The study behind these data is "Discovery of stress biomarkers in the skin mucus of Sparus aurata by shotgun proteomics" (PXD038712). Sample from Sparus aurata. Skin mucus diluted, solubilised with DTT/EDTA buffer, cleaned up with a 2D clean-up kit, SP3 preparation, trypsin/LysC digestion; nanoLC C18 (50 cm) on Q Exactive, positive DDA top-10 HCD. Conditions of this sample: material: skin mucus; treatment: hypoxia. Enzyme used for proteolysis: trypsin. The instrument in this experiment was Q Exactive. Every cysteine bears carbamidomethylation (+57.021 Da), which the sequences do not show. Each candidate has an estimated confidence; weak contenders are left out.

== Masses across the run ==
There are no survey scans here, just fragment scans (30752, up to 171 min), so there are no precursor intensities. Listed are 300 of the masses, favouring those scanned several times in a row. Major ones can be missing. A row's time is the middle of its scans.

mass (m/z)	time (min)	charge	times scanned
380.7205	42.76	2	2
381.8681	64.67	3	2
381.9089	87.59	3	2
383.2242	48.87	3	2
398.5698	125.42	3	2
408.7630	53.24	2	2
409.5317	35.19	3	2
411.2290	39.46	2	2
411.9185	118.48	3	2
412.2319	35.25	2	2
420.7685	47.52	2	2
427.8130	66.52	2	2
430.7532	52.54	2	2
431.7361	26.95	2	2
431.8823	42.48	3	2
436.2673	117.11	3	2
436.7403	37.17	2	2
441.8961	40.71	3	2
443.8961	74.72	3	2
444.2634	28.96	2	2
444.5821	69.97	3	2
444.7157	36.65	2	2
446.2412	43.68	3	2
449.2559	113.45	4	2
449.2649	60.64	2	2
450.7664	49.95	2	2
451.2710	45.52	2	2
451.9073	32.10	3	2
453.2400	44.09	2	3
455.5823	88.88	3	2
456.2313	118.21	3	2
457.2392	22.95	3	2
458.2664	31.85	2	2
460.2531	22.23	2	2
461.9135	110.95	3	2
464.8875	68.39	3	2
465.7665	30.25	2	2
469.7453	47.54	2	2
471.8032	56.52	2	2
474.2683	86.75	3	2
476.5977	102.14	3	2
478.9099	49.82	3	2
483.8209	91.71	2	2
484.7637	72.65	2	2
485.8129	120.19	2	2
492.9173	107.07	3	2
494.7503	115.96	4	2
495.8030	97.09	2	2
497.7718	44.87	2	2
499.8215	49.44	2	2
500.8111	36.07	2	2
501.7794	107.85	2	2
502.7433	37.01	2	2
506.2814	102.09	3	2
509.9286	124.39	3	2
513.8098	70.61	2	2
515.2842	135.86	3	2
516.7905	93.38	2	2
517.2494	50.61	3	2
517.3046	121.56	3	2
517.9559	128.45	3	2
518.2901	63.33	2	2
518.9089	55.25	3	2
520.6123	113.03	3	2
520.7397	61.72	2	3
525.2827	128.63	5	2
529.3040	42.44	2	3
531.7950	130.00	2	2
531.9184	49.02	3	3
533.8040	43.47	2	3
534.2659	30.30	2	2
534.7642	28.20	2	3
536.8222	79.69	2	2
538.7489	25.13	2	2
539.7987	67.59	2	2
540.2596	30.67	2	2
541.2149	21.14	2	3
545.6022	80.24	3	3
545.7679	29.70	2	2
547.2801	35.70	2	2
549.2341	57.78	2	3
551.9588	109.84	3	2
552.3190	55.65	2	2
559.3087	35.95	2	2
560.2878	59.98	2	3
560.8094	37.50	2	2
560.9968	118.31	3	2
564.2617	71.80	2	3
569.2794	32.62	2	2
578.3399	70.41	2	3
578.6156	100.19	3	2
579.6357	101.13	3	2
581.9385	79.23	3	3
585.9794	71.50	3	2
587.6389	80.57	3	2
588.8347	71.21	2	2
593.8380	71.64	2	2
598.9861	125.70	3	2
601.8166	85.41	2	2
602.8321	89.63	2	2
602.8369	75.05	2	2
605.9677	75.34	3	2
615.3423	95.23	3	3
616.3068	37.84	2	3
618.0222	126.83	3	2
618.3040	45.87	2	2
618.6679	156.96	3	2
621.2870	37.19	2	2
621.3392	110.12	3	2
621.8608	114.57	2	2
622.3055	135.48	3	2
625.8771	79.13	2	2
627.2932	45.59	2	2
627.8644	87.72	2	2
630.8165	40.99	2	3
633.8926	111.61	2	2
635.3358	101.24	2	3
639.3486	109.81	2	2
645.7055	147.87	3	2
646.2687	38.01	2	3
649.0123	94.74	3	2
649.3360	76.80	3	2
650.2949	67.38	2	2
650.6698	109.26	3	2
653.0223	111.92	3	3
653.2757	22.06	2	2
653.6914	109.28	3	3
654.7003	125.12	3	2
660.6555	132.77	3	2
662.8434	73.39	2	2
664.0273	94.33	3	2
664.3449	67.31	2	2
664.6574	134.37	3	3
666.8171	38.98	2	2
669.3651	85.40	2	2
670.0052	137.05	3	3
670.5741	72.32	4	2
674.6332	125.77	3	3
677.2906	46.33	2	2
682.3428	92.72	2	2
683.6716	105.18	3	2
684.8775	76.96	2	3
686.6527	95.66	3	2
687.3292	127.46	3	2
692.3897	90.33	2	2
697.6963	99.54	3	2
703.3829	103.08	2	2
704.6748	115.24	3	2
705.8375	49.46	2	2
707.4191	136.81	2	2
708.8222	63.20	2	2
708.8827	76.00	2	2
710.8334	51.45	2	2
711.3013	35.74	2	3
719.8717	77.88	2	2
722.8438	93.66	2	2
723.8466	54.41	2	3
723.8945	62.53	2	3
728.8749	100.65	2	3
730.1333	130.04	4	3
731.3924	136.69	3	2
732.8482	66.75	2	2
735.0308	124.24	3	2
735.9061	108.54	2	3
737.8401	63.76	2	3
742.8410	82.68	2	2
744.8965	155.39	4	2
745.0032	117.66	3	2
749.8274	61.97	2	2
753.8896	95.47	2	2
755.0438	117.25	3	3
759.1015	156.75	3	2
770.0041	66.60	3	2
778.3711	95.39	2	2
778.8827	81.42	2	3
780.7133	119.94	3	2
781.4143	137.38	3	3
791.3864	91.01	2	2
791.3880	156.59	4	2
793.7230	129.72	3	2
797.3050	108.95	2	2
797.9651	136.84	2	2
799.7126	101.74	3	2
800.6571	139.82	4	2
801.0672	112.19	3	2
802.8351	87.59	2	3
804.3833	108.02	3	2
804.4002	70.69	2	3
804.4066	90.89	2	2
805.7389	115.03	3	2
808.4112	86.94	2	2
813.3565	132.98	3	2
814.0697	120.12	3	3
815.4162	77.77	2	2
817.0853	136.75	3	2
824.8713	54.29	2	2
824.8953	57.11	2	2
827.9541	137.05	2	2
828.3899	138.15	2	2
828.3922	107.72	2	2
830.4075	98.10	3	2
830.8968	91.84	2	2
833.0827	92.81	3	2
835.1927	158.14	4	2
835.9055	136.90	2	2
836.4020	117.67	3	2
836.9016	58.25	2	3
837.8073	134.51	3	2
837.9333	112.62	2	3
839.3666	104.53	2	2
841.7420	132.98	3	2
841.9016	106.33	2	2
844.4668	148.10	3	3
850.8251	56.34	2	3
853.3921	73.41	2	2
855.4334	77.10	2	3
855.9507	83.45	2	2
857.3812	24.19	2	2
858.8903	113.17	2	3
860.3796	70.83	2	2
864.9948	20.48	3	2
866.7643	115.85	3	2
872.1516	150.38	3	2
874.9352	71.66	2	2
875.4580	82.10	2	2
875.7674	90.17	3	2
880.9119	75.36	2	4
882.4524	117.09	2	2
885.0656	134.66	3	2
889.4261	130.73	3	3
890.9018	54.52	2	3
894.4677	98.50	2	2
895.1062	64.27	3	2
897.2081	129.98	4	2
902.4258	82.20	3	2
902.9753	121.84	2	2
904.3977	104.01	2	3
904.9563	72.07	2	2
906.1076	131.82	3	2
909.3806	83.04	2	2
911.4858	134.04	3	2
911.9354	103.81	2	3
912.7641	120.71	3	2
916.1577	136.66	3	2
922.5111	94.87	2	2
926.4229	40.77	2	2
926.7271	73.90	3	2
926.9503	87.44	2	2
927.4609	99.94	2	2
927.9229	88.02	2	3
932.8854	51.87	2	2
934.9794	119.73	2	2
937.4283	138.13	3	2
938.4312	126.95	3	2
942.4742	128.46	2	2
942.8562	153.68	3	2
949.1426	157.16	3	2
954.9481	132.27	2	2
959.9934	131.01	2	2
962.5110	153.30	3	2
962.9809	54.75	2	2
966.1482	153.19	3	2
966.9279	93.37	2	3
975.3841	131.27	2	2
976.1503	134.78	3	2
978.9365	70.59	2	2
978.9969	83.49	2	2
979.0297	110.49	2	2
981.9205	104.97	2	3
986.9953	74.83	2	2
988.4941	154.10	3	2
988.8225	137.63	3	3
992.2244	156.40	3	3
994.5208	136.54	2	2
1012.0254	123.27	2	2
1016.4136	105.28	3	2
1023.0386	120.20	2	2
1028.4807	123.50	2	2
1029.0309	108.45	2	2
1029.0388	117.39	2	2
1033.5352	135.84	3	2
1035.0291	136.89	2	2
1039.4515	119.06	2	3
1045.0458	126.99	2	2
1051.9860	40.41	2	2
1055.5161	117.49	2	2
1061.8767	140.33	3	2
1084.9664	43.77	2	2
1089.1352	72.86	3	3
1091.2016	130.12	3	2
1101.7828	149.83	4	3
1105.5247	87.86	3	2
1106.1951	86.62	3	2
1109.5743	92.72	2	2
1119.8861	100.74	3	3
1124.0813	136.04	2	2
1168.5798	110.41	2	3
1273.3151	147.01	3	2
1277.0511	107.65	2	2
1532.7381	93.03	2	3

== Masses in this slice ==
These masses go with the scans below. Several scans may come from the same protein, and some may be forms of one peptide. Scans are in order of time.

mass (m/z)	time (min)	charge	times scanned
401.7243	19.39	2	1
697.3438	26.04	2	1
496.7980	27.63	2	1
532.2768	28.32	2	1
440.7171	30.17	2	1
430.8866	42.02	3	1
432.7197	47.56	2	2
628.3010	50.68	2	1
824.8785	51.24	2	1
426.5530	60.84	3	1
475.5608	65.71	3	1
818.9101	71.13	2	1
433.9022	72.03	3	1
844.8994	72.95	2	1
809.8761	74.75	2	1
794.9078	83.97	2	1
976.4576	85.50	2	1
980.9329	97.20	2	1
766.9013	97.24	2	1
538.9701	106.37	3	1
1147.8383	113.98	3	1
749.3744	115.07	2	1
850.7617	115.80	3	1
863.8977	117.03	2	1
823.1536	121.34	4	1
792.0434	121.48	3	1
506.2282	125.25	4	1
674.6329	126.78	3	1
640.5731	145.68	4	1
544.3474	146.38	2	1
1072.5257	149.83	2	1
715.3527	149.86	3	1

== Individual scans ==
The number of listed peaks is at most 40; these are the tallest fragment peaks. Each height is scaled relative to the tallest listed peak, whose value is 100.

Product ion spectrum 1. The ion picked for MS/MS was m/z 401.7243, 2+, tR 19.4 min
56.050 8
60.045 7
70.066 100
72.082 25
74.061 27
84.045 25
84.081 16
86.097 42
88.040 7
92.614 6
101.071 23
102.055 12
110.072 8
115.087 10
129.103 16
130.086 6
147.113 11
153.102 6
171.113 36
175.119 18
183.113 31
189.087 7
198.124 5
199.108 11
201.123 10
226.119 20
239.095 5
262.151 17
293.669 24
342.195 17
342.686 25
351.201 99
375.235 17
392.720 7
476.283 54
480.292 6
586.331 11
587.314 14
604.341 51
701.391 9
Proposed peptide: TPQTLSR - near certain
Matched peaks: Imm-S 60.045, Imm-P 70.066, a1 74.061, Imm-Q-NH3 84.045, Imm-L/I 86.097, Imm-Q 101.071, a2 171.113, y1 175.119, internal-LS-H2O 183.113, internal-PQ-CO 198.124, b2 199.108, internal-LS 201.123, internal-PQ 226.119, y2 262.151, y5-H2O++ 293.669, y6-H2O++ 342.195, y6-NH3++ 342.686, y6++ 351.201, y3 375.235, prec-H2O++ 392.720, y4 476.283, y5-H2O 586.331, y5-NH3 587.314, y5 604.341, y6 701.391

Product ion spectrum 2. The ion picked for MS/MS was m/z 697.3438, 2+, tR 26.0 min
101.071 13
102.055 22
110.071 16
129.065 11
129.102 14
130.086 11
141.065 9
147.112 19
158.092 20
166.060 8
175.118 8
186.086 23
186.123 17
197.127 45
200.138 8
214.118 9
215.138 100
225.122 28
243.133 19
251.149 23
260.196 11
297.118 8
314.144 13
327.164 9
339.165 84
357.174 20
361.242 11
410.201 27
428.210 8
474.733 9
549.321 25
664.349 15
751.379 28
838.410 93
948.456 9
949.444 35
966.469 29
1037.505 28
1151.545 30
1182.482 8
Proposed peptide: EINAQSSDSTTLK - near certain
Matched peaks: Imm-Q 101.071, a1 102.055, y1-H2O 129.102, y1-NH3 130.086, y1 147.112, internal-NA-CO 158.092, internal-NA 186.086, a2 215.138, b2-H2O 225.122, b2 243.133, y2 260.196, internal-NAQ 314.144, b3-H2O 339.165, b3 357.174, y3 361.242, b4-H2O 410.201, b4 428.210, y9-H2O++ 474.733, y5 549.321, y6 664.349, y7 751.379, y8 838.410, y9-H2O 948.456, y9-NH3 949.444, y9 966.469, y10 1037.505, y11 1151.545

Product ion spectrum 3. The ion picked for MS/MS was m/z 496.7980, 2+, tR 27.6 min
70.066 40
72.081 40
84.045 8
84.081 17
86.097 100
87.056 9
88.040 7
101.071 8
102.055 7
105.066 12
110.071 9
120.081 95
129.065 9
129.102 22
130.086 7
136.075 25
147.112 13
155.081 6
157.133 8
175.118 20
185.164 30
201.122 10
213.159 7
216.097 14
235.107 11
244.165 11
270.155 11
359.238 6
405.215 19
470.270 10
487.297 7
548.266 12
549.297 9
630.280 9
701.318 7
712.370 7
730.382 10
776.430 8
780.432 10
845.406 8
Proposed peptide: LVNAHLTPK - very likely
Matched peaks: Imm-P 70.066, Imm-V 72.081, Imm-K-NH3 84.081, Imm-L/I 86.097, Imm-N 87.056, Imm-H 110.071, y1-H2O 129.102, y1-NH3 130.086, y1 147.112, a2 185.164, b2 213.159, y2 244.165, y7 780.432
Looks chimeric with: FDNEQAIR, 2+, precursor 496.74. Ions: y1 175.118, y3 359.238, y4 487.297, y6 730.382, y7 845.406

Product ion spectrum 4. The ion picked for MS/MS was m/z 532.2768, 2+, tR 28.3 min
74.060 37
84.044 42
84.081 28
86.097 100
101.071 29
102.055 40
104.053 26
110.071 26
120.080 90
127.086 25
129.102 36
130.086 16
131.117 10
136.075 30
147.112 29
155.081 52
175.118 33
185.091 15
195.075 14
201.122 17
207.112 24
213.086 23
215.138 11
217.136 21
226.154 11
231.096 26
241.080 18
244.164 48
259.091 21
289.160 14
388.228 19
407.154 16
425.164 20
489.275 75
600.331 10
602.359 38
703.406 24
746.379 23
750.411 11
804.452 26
Proposed peptide: EETTLTVNR picked at isotope +1 - very likely
Matched peaks: Imm-T 74.060, Imm-E-H2O 84.044, Imm-L/I 86.097, a1 102.055, y1 175.118, a2 231.096, b2-H2O 241.080, b2 259.091, y2 289.160, y3 388.228, y4 489.275, y5 602.359, y6 703.406, y7 804.452

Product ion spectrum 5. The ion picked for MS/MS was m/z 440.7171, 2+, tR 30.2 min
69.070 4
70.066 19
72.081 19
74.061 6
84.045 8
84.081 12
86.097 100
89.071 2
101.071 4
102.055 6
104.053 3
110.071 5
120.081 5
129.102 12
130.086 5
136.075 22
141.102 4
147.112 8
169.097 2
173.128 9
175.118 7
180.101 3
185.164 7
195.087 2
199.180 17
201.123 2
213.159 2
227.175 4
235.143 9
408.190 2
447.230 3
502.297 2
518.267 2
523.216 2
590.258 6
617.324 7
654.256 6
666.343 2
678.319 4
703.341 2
Proposed peptide: ILMDNM[Oxidation]K - near certain
Matched peaks: Imm-K-NH3 84.081, Imm-L/I 86.097, Imm-M 104.053, y1-H2O 129.102, y1-NH3 130.086, y1 147.112, a2 199.180, b2 227.175, y3 408.190, y4 523.216, y5-CH4SO 590.258, y5 654.256, y6-CH4SO 703.341

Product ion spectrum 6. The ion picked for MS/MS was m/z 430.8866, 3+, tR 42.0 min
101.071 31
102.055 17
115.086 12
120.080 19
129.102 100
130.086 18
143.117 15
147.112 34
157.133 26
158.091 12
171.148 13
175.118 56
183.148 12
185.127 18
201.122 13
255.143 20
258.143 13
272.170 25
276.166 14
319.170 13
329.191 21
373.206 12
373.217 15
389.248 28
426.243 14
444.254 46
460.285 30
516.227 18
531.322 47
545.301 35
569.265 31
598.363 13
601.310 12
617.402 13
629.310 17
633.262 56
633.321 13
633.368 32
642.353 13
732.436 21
Proposed peptide: M[Oxidation]RDVDLTATPR - near certain
Matched peaks: y1-NH3 158.091, y1 175.118, y2-NH3 255.143, y2 272.170, y3 373.217, y4-H2O 426.243, y4 444.254, y5 545.301, b5-CH4SO 569.265, b5 633.262

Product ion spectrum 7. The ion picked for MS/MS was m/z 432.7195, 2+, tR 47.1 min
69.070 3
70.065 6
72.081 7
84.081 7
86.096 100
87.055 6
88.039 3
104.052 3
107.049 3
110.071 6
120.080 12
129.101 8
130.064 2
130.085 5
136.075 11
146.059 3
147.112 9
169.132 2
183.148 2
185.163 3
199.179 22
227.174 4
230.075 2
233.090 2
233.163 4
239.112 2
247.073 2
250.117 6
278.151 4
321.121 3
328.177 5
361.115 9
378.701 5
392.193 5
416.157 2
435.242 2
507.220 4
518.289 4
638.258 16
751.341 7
Against scan 5, this peptide measures about 16.00 Da lighter. Shared peaks include scan 5's b2 and y1. Moved by the same mass: scan 5's y3 to 392.193, y4 to 507.220, y5 to 638.258.
Proposed peptide: ILMDNMK - near certain
Matched peaks: Imm-K-NH3 84.081, Imm-L/I 86.096, Imm-N 87.055, Imm-D 88.039, Imm-M 104.052, y1-H2O 129.101, y1-NH3 130.085, y1 147.112, a2 199.179, b2 227.174, internal-DN 230.075, internal-MD 247.073, y2 278.151, internal-MDN 361.115, y3 392.193, y4 507.220, y5 638.258, y6 751.341

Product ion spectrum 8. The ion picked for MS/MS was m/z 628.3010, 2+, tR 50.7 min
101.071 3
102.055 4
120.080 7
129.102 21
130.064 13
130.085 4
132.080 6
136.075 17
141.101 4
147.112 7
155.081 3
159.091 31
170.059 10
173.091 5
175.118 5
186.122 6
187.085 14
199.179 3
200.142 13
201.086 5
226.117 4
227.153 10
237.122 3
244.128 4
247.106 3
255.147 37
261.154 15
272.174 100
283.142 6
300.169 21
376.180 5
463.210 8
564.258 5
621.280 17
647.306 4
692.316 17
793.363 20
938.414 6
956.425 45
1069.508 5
Proposed peptide: WIYTAGTSDNK - near certain
Matched peaks: y1-H2O 129.102, y1-NH3 130.085, Imm-Y 136.075, y1 147.112, internal-TA-H2O 155.081, Imm-W 159.091, internal-TA 173.091, y2-NH3 244.128, y2 261.154, a2 272.174, b2 300.169, y3 376.180, y4 463.210, y5 564.258, y6 621.280, y7 692.316, y8 793.363, y9-H2O 938.414, y9 956.425, y10 1069.508

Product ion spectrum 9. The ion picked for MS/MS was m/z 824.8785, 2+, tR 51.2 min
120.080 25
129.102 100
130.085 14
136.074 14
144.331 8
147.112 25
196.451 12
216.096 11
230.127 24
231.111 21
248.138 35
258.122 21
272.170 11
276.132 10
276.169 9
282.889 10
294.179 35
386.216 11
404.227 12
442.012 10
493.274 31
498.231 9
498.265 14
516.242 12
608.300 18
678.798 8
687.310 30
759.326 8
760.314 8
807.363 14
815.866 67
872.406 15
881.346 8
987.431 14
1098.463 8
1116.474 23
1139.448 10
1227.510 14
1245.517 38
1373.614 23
Proposed peptide: QFKEEDTYDAQFK - near certain
Matched peaks: Imm-F 120.080, y1-H2O 129.102, y1-NH3 130.085, Imm-Y 136.074, y1 147.112, a2 248.138, b2-H2O 258.122, b2 276.132, y2-H2O 276.169, y2 294.179, b3-H2O 386.216, b3 404.227, y4 493.274, b4-NH3 516.242, y5 608.300, y11-NH3++ 678.798, y11++ 687.310, b6-H2O 759.326, b6-NH3 760.314, prec-H2O++ 815.866, y7 872.406, y8 987.431, y9-H2O 1098.463, y9 1116.474, b9-NH3 1139.448, b10 1227.510, y10 1245.517, y11 1373.614

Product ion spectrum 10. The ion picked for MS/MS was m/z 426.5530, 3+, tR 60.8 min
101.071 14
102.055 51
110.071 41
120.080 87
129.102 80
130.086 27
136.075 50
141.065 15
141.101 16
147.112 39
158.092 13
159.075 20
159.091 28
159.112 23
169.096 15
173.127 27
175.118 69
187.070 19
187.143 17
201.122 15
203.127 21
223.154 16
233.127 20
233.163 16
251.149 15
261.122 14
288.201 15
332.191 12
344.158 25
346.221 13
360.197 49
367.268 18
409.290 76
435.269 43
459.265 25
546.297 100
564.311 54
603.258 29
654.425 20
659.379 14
Proposed peptide: ADAPYTLSVANR - near certain
Matched peaks: Imm-Y 136.075, y1-NH3 158.092, a2 159.075, y1 175.118, b2 187.070, y3 360.197, y4 459.265, y5 546.297, y6 659.379

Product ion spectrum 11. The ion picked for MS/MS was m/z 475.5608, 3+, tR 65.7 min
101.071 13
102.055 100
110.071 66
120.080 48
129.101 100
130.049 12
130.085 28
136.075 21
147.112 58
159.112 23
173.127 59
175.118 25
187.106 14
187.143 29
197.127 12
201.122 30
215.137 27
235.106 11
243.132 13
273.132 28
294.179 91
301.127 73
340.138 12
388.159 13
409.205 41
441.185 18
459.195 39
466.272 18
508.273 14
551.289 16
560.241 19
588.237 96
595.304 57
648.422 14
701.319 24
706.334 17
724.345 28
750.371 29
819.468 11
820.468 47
Proposed peptide: HYSAELESVDFK - near certain
Matched peaks: Imm-E 102.055, Imm-H 110.071, Imm-F 120.080, y1-H2O 129.101, y1-NH3 130.085, Imm-Y 136.075, y1 147.112, internal-SV-CO 159.112, internal-SV 187.106, internal-EL-CO 215.137, internal-EL 243.132, a2 273.132, y2 294.179, b2 301.127, b3 388.159, y3 409.205, b4-H2O 441.185, b4 459.195, y4 508.273, a5 560.241, b5 588.237, y5 595.304, b6 701.319, y6-H2O 706.334, y6 724.345

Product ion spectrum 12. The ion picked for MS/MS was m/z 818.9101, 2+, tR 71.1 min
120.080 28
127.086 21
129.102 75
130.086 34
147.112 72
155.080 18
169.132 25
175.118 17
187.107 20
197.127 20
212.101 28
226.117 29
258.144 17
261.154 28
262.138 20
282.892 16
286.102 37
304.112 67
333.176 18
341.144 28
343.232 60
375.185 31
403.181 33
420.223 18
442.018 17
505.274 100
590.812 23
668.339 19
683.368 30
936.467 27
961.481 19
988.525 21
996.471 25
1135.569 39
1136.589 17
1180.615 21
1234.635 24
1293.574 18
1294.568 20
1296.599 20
Proposed peptide: STDVVTNNSTLPFNK - very likely
Matched peaks: Imm-F 120.080, y1-H2O 129.102, y1-NH3 130.086, y1 147.112, y2 261.154, b3-H2O 286.102, b3 304.112, a4 375.185, b4 403.181, y4 505.274, y10 1135.569, y11 1234.635

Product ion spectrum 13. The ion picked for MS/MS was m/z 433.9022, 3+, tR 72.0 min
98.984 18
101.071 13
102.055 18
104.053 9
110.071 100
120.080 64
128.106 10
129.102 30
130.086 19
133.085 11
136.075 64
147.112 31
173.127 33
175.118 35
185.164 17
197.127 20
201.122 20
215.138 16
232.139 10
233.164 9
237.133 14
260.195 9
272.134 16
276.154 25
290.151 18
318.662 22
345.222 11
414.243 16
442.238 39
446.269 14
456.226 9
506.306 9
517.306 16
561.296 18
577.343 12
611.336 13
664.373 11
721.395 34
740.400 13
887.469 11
Proposed peptide: RDGLHGFQITR - near certain
Matched peaks: Imm-Q 101.071, Imm-H 110.071, Imm-F 120.080, y1 175.118, internal-IT-H2O 197.127, internal-IT 215.138, b2 272.134, b5++ 290.151, b6++ 318.662, a4 414.243, b4 442.238, b8++ 456.226, y4 517.306, y5 664.373, y6 721.395

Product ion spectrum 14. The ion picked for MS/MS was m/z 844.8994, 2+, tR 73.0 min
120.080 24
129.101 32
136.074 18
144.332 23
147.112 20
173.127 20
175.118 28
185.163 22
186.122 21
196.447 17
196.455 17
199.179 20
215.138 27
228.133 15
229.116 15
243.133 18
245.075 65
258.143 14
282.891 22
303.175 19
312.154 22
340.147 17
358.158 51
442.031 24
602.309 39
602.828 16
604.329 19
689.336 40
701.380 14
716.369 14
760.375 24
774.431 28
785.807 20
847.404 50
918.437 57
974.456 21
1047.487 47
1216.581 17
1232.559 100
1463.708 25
Proposed peptide: EDLVGQEASASPLCGR - near certain
Matched peaks: y1 175.118, internal-DL 229.116, b2 245.075, b3-H2O 340.147, b3 358.158, y5 602.309, y6 689.336, y7 760.375, y8 847.404, y9 918.437, y10 1047.487, y12 1232.559

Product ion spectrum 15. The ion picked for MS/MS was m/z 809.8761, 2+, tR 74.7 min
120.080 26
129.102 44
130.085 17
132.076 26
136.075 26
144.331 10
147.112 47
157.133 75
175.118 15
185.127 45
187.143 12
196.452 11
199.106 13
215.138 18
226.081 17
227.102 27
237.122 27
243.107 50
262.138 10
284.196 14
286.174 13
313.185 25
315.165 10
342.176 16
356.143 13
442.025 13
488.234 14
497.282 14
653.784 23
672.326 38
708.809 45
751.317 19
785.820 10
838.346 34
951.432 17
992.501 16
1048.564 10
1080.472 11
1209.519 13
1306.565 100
Proposed peptide: AIQPEELSSCGWNK - very likely
Matched peaks: y1-H2O 129.102, y1-NH3 130.085, y1 147.112, a2 157.133, b2 185.127, internal-PE-CO 199.106, internal-PE 227.102, b3 313.185, internal-PEE 356.143, y11++ 653.784, y12-H2O++ 708.809, y6 751.317, y7 838.346, y8 951.432, y9 1080.472, y10 1209.519, y11 1306.565

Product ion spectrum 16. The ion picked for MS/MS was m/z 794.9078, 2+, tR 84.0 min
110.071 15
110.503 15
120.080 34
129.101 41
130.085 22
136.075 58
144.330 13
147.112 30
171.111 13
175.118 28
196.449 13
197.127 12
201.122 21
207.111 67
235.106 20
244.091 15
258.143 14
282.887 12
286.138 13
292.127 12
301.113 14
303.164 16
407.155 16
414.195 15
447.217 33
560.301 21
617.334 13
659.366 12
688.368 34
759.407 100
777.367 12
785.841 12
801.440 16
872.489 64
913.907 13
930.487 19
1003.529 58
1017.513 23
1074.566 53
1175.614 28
Proposed peptide: LGDQTAMIAANLQSR - near certain
Matched peaks: b2 171.111, y1 175.118, internal-DQ 244.091, a3 258.143, b3 286.138, internal-GDQ 301.113, b4 414.195, y5 617.334, y6 688.368, y7 759.407, y8 872.489, y9 1003.529, y10 1074.566, y11 1175.614

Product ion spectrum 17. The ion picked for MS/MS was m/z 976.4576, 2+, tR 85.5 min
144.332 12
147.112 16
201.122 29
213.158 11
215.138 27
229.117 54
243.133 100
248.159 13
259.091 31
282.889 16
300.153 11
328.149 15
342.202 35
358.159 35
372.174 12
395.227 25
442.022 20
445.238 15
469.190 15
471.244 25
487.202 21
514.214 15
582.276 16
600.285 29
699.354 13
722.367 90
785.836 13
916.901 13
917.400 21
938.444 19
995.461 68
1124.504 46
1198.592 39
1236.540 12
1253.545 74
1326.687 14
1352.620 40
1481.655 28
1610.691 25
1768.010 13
Proposed peptide: LEVEEVEEGSEPTEFTK - near certain
Matched peaks: y1 147.112, internal-EV-CO 201.122, a2 215.138, internal-EV 229.117, b2 243.133, y2 248.159, internal-EE 259.091, internal-EPT 328.149, b3 342.202, internal-EVE 358.159, y3 395.227, b4 471.244, internal-EVEE 487.202, b5-H2O 582.276, b5 600.285, b6 699.354, y6 722.367, y8 938.444, y9 995.461, y10 1124.504, y11 1253.545, y12 1352.620, y13 1481.655, y14 1610.691

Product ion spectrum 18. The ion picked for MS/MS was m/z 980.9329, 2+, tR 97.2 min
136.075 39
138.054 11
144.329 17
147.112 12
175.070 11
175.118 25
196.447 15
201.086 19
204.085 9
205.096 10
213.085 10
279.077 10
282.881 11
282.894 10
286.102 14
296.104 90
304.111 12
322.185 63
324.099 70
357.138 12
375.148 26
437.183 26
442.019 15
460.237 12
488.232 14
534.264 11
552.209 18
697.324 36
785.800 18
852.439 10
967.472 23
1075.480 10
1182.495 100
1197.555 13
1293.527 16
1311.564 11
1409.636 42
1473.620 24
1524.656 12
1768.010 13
Proposed peptide: SSEALYQPGDTDYPDFR - near certain
Matched peaks: Imm-Y 136.075, b2 175.070, y1 175.118, internal-EA 201.086, internal-PD 213.085, b3-H2O 286.102, b3 304.111, y2 322.185, b4-H2O 357.138, b4 375.148, a5 460.237, b5 488.232, y4 534.264, y5 697.324, y10 1182.495, y11-NH3 1293.527, y12 1473.620

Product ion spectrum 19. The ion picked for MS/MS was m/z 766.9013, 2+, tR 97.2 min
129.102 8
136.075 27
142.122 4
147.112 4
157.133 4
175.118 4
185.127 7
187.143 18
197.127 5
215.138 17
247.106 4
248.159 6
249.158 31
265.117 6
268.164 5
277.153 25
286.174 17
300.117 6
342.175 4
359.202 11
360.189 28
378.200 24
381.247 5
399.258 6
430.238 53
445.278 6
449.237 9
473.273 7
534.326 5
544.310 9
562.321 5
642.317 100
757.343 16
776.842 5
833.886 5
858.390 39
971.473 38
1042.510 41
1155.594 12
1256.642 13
Proposed peptide: LYTLALTDPDAPSR - near certain
Matched peaks: Imm-Y 136.075, internal-LA-CO 157.133, y1 175.118, internal-LA 185.127, internal-TL-CO 187.143, internal-TL-H2O 197.127, internal-TL 215.138, internal-YT-H2O 247.106, a2 249.158, internal-YT 265.117, internal-TLA-H2O 268.164, b2 277.153, internal-TLA 286.174, y3-NH3 342.175, y3 359.202, b3-H2O 360.189, b3 378.200, internal-TLAL 399.258, y4 430.238, internal-YTLA 449.237, b4-H2O 473.273, a5 534.326, b5-H2O 544.310, b5 562.321, y6 642.317, y7 757.343, y8 858.390, y9 971.473, y10 1042.510, y11 1155.594, y12 1256.642

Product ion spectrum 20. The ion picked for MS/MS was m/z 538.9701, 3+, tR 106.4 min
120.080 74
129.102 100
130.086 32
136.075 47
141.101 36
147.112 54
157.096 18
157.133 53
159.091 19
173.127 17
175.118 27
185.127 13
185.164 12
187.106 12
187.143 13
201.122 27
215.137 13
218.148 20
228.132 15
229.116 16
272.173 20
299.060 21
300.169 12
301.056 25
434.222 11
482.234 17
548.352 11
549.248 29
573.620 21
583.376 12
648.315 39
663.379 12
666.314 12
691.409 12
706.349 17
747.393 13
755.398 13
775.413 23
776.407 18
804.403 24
Proposed peptide: IKDLLVEGVVDDATK - near certain
Matched peaks: y1-H2O 129.102, y1-NH3 130.086, y1 147.112, y4 434.222, y5 549.248, b5 583.376, y6 648.315, y8 804.403

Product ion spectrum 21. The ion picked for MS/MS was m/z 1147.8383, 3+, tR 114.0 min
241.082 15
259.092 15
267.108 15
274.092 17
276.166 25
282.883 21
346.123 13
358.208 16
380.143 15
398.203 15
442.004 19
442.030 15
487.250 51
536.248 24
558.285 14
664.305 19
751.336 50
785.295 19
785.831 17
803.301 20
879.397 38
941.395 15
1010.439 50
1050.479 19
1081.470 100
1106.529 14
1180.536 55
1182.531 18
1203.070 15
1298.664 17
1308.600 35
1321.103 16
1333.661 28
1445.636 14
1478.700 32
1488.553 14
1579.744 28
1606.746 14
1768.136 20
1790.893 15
Proposed peptide: EAEEEQSPMQMQSQTQTGLQVAMQSQMETR - very likely
Matched peaks: internal-EE-H2O 241.082, internal-EE 259.092, y2 276.166, y4 536.248, y5 664.305, y6 751.336, b7-H2O 785.295, b7 803.301, y7 879.397, y8 1010.439, y9 1081.470, y10 1180.536, y11 1308.600, y13 1478.700, b13-NH3 1488.553, y14 1579.744

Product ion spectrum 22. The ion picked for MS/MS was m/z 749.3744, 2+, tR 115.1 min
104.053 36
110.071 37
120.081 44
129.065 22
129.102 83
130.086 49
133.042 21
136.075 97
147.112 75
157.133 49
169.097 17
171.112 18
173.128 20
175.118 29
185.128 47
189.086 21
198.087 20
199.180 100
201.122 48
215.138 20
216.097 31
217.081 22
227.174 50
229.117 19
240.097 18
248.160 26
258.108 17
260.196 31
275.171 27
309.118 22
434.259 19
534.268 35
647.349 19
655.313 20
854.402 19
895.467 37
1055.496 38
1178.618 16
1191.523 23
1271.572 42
Proposed peptide: LLSECFTLCVGAK - near certain
Matched peaks: Imm-F 120.081, internal-GA 129.065, y1-H2O 129.102, y1-NH3 130.086, Imm-C(cam) 133.042, y1 147.112, internal-SE-CO 189.086, a2 199.180, y2-NH3 201.122, internal-TL 215.138, internal-SE 217.081, b2 227.174, y3 275.171, y5 534.268, y6 647.349, y8 895.467, y9 1055.496, y11 1271.572

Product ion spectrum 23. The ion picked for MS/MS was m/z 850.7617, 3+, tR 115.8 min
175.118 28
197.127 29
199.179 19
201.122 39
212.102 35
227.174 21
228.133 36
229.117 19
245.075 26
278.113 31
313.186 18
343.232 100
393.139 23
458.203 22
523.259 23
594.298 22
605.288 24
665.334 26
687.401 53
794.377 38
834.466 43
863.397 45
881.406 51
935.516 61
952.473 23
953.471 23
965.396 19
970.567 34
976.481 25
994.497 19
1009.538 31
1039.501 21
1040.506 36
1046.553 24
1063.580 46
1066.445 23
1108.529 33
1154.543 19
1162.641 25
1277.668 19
Proposed peptide: no peptide assigned

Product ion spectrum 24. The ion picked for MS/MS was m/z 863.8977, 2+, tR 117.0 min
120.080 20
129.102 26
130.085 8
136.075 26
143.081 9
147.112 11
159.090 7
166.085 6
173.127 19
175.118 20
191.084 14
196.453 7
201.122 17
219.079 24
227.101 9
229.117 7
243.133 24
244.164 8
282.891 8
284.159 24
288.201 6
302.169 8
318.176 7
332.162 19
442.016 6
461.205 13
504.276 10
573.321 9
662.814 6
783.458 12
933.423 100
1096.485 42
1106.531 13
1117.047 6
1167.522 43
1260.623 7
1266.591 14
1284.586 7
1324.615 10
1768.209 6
Proposed peptide: SMLEVAYPMENGMVR - near certain
Matched peaks: Imm-Y 136.075, y1 175.118, a2 191.084, internal-EV-CO 201.122, b2 219.079, internal-EV 229.117, internal-LE 243.133, b3 332.162, b4 461.205, y8 933.423, y9 1096.485, y10 1167.522, y11 1266.591

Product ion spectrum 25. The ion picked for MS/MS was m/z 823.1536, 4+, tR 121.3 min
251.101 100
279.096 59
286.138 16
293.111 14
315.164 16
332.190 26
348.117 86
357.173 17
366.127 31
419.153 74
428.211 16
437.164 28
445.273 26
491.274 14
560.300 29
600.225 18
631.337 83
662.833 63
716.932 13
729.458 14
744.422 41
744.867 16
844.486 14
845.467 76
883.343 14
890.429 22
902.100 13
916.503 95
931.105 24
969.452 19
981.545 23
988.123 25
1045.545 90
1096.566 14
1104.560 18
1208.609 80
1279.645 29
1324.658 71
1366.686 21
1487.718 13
Proposed peptide: LTLGDSSTEDDAKVEQLYPMDHDQSIILR - very likely
Matched peaks: y8++ 491.274, y11++ 662.833, y6 729.458, y7 844.486, y8 981.545, y26+++ 988.123, y9 1096.566, y11 1324.658, y12 1487.718

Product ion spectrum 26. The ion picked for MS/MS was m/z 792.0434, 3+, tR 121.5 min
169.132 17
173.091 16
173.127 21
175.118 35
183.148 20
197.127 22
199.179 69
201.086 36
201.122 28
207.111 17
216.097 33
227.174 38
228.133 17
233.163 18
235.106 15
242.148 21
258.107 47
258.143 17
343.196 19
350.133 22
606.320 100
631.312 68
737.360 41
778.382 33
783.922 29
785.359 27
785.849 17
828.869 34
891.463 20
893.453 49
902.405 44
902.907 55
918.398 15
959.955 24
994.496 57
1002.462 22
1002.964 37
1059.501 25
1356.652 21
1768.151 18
Proposed peptide: AEGLSLFSGTGGLTDRPCYNMK - very likely
Matched peaks: a2 173.091, b2 201.086, b3 258.107, y14++ 785.359, y15++ 828.869, y16++ 902.405, y16++ isotope 902.907, y18++ 1002.462, y18++ isotope 1002.964, b12-H2O 1059.501
Looks chimeric with: ILTNFTGVMPSQFK, 2+, precursor 791.92. Ions: b2 227.174, y5 606.320, y6 737.360, y8 893.453, y9 994.496, y12 1356.652

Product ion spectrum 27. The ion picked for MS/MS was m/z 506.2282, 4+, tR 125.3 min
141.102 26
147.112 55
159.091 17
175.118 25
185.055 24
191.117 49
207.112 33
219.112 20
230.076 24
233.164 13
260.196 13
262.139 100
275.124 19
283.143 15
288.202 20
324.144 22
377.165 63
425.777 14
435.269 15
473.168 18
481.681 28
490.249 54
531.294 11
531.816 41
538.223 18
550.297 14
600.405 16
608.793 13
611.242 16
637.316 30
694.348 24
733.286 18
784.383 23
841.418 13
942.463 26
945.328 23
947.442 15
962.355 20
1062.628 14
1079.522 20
Proposed peptide: DNLDDHDHIYFFLDDK - near certain
Matched peaks: y1 147.112, b2 230.076, y2 262.139, y3 377.165, b8-NH3++ 473.168, b8++ 481.681, y4 490.249, b9++ 538.223, b10-NH3++ 611.242, y5 637.316, y6 784.383, b8-NH3 945.328, y7 947.442, b8 962.355

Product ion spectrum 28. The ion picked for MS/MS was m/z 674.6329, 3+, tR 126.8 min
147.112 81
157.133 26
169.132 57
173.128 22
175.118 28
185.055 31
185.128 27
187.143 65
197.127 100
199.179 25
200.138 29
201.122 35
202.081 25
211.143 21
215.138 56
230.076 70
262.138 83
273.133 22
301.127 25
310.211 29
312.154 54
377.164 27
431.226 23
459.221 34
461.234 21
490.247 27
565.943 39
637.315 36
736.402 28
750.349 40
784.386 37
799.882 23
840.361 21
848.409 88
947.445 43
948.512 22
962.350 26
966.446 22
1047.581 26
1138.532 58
The same neutral mass as scan 27, at another charge, but 2 min later. Shared peaks include scan 27's b8, y1, y2, y3, y4, y5, y6 and y7.
Proposed peptide: DNLDDHDHIYFFLDDK - near certain
Matched peaks: y1 147.112, a2 202.081, b2 230.076, y2 262.138, y3 377.164, y4 490.247, y5 637.315, y6 784.386, y13++ 840.361, y7 947.445, b8 962.350

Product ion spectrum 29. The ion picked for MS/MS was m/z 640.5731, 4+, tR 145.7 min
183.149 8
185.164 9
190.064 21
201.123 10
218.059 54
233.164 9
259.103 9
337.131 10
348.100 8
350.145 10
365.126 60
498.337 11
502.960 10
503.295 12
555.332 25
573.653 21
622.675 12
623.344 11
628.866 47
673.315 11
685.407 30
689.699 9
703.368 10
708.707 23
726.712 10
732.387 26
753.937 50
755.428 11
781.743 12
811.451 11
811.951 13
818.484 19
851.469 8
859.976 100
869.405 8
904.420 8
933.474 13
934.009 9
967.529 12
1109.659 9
Proposed peptide: CGFAGSNFPDHIFPAMVGRPIIR - near certain
Matched peaks: a2 190.064, b2 218.059, internal-GSN 259.103, a3 337.131, internal-PDH 350.145, b3 365.126, y4 498.337, y13+++ 502.960, y13+++ isotope 503.295, y10++ 555.332, y15+++ 573.653, y16+++ 622.675, y11++ 628.866, y12++ 685.407, y18+++ 689.699, y19+++ 708.707, y20+++ 732.387, y13++ 753.937, y14++ 811.451, y14++ isotope 811.951, y15-NH3++ 851.469, y15++ 859.976, y10 1109.659

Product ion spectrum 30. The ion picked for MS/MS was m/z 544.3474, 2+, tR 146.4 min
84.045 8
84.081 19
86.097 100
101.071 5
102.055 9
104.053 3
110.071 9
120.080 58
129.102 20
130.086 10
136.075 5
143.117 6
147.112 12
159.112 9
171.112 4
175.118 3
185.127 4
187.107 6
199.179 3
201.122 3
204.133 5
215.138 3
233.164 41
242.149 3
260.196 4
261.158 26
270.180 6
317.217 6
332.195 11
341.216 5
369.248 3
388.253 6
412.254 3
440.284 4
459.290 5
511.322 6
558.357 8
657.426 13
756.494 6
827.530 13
Proposed peptide: FLAVVVAALGK - near certain
Matched peaks: Imm-K-NH3 84.081, Imm-L/I 86.097, Imm-F 120.080, y1-H2O 129.102, y1-NH3 130.086, internal-AV-CO 143.117, y1 147.112, internal-AV 171.112, internal-LA 185.127, y2-NH3 187.107, y2 204.133, a2 233.164, internal-VAA 242.149, b2 261.158, internal-AVV 270.180, y3 317.217, b3 332.195, internal-VVAA 341.216, internal-AVVV 369.248, y4 388.253, y5 459.290, y6 558.357, y7 657.426, y8 756.494, y9 827.530

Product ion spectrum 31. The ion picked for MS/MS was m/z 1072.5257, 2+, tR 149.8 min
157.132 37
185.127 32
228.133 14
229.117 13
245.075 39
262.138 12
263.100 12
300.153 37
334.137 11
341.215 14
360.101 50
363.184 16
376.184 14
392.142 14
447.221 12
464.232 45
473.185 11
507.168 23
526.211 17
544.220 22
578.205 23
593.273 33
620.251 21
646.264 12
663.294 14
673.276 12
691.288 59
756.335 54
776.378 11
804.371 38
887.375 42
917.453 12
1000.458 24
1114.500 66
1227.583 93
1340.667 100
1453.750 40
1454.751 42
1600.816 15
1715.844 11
Proposed peptide: ALDEDFIILNLMYETTDK - near certain
Matched peaks: a2 157.132, b2 185.127, internal-LN 228.133, internal-LD 229.117, internal-DE 245.075, y2 262.138, internal-DF 263.100, b3 300.153, internal-ILN 341.215, internal-DED 360.101, y3 363.184, internal-DFI 376.184, internal-EDF 392.142, y4 464.232, internal-LDED 473.185, internal-DEDF 507.168, b5-H2O 526.211, b5 544.220, y5 593.273, a6 663.294, b6-H2O 673.276, b6 691.288, y6 756.335, a7 776.378, b7 804.371, y7 887.375, b8 917.453, y8 1000.458, y9 1114.500, y10 1227.583, y11 1340.667, y12 1453.750, y12 isotope 1454.751, y13 1600.816, y14 1715.844

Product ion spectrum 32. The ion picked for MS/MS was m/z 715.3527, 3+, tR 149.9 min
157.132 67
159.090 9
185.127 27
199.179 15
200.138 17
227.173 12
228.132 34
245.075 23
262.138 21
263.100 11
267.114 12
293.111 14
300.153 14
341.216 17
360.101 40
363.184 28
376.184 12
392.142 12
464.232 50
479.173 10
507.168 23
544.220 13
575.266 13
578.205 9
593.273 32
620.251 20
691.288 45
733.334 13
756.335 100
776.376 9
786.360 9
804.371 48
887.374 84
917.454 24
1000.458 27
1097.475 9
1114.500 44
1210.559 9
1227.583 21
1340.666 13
Same neutral mass as scan 31, at another charge and at about the same time. The peaks in common include that scan's y4, y5, y6, y7, y8, y9, y10 and y11.
Proposed peptide: ALDEDFIILNLMYETTDK - near certain
Matched peaks: a2 157.132, b2 185.127, internal-II-CO 199.179, internal-LN-CO 200.138, internal-II 227.173, internal-LN 228.132, internal-DE 245.075, y2 262.138, internal-DF 263.100, internal-YE 293.111, b3 300.153, internal-ILN 341.216, internal-DED 360.101, y3 363.184, internal-DFI 376.184, internal-EDF 392.142, y4 464.232, internal-DEDF 507.168, b5 544.220, y5-H2O 575.266, y5 593.273, b6 691.288, y6 756.335, a7 776.376, b7-H2O 786.360, b7 804.371, y7 887.374, b8 917.454, y8 1000.458, y9-NH3 1097.475, y9 1114.500, y10-NH3 1210.559, y10 1227.583, y11 1340.666

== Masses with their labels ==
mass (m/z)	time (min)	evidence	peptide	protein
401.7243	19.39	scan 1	TPQTLSR	AGR2
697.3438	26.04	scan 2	EINAQSSDSTTLK	serping1
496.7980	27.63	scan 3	LVNAHLTPK	TNFAIP8L2
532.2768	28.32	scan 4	EETTLTVNR picked at isotope +1	evpla
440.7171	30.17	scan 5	ILMDNM[Oxidation]K	AGR2
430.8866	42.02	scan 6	M[Oxidation]RDVDLTATPR	hpxb
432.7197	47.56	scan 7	ILMDNMK	AGR2
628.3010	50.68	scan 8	WIYTAGTSDNK	Uncharacterized LOC115581582 (A0A671THP2)
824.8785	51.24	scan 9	QFKEEDTYDAQFK	Serpin B6 (A0A671Z2S3)
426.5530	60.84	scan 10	ADAPYTLSVANR	Serpin B6 (A0A671Z2S3)
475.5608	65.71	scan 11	HYSAELESVDFK	Serpin B6 (A0A671Z2S3)
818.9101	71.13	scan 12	STDVVTNNSTLPFNK	svild
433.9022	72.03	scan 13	RDGLHGFQITR	hpxb
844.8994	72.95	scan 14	EDLVGQEASASPLCGR	RALGPS2
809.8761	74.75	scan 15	AIQPEELSSCGWNK	RALGPS2
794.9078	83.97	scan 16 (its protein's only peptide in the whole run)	LGDQTAMIAANLQSR	NSMAF (rests on one peptide)
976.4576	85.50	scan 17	LEVEEVEEGSEPTEFTK	svild
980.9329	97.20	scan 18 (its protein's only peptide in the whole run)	SSEALYQPGDTDYPDFR	RBM12B (rests on one peptide)
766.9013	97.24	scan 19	LYTLALTDPDAPSR	pebp1
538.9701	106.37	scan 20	IKDLLVEGVVDDATK	Serpin B6 (A0A671Z2S3)
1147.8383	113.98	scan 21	EAEEEQSPMQMQSQTQTGLQVAMQSQMETR	Serpin B6 (A0A671Z2S3)
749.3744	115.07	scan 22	LLSECFTLCVGAK	a variant or close relative of HBE1
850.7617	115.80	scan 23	not assigned	-
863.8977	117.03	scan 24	SMLEVAYPMENGMVR	Zgc:101810 (A0A671VKG1)
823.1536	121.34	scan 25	LTLGDSSTEDDAKVEQLYPMDHDQSIILR	serping1
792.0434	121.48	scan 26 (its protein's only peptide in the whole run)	AEGLSLFSGTGGLTDRPCYNMK	ANKRD40 (rests on one peptide)
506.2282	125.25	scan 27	DNLDDHDHIYFFLDDK	hpxb
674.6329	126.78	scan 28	DNLDDHDHIYFFLDDK	hpxb
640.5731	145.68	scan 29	CGFAGSNFPDHIFPAMVGRPIIR	Zgc:101810 (A0A671VKG1)
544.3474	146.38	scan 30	FLAVVVAALGK	HBE1
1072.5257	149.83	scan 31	ALDEDFIILNLMYETTDK	AGR2
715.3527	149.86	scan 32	ALDEDFIILNLMYETTDK	AGR2

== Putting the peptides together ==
- Scans 1, 5, 7, 31 and 32: 3 peptides of Anterior gradient 2 (AGR2, A0A671U4C8). These scans cover residues 53-59, 113-130 and 173-179 of its 189 residues.
- Scans 2 and 25: 2 peptides of Serpin peptidase inhibitor, clade G (C1 inhibitor), member 1 (serping1, A0A671X2S7). These scans cover residues 55-67 and 151-179 of its 598 residues.
- Scans 6, 13, 27 and 28: 3 peptides of Hemopexin (hpxb, A0A671UBA2). These scans cover residues 101-116, 277-287 and 364-374 of its 435 residues.
- Scans 9, 10, 11, 20 and 21: 5 peptides of Serpin B6 (LOC115569722, A0A671Z2S3). These scans cover residues 71-100, 144-155, 175-186, 208-222 and 238-250 of its 446 residues.
- Scans 12 and 17: 2 peptides of Supervillin d (svild, A0A671UP99). These scans cover residues 703-717 and 1242-1258 of its 1491 residues.
- Scans 14 and 15: 2 peptides of Ral GEF with PH domain and SH3 binding motif 2 (RALGPS2, A0A671V604). These scans cover residues 66-79 and 297-312 of its 612 residues.
- Scans 22 and 30: 2 peptides of Ba1 globin, like (HBE1, A0A671UR14) or of its close relatives.
- Scans 24 and 29: 2 peptides of Zgc:101810 (zgc:101810, A0A671VKG1). These scans cover residues 20-42 and 66-80 of its 396 residues.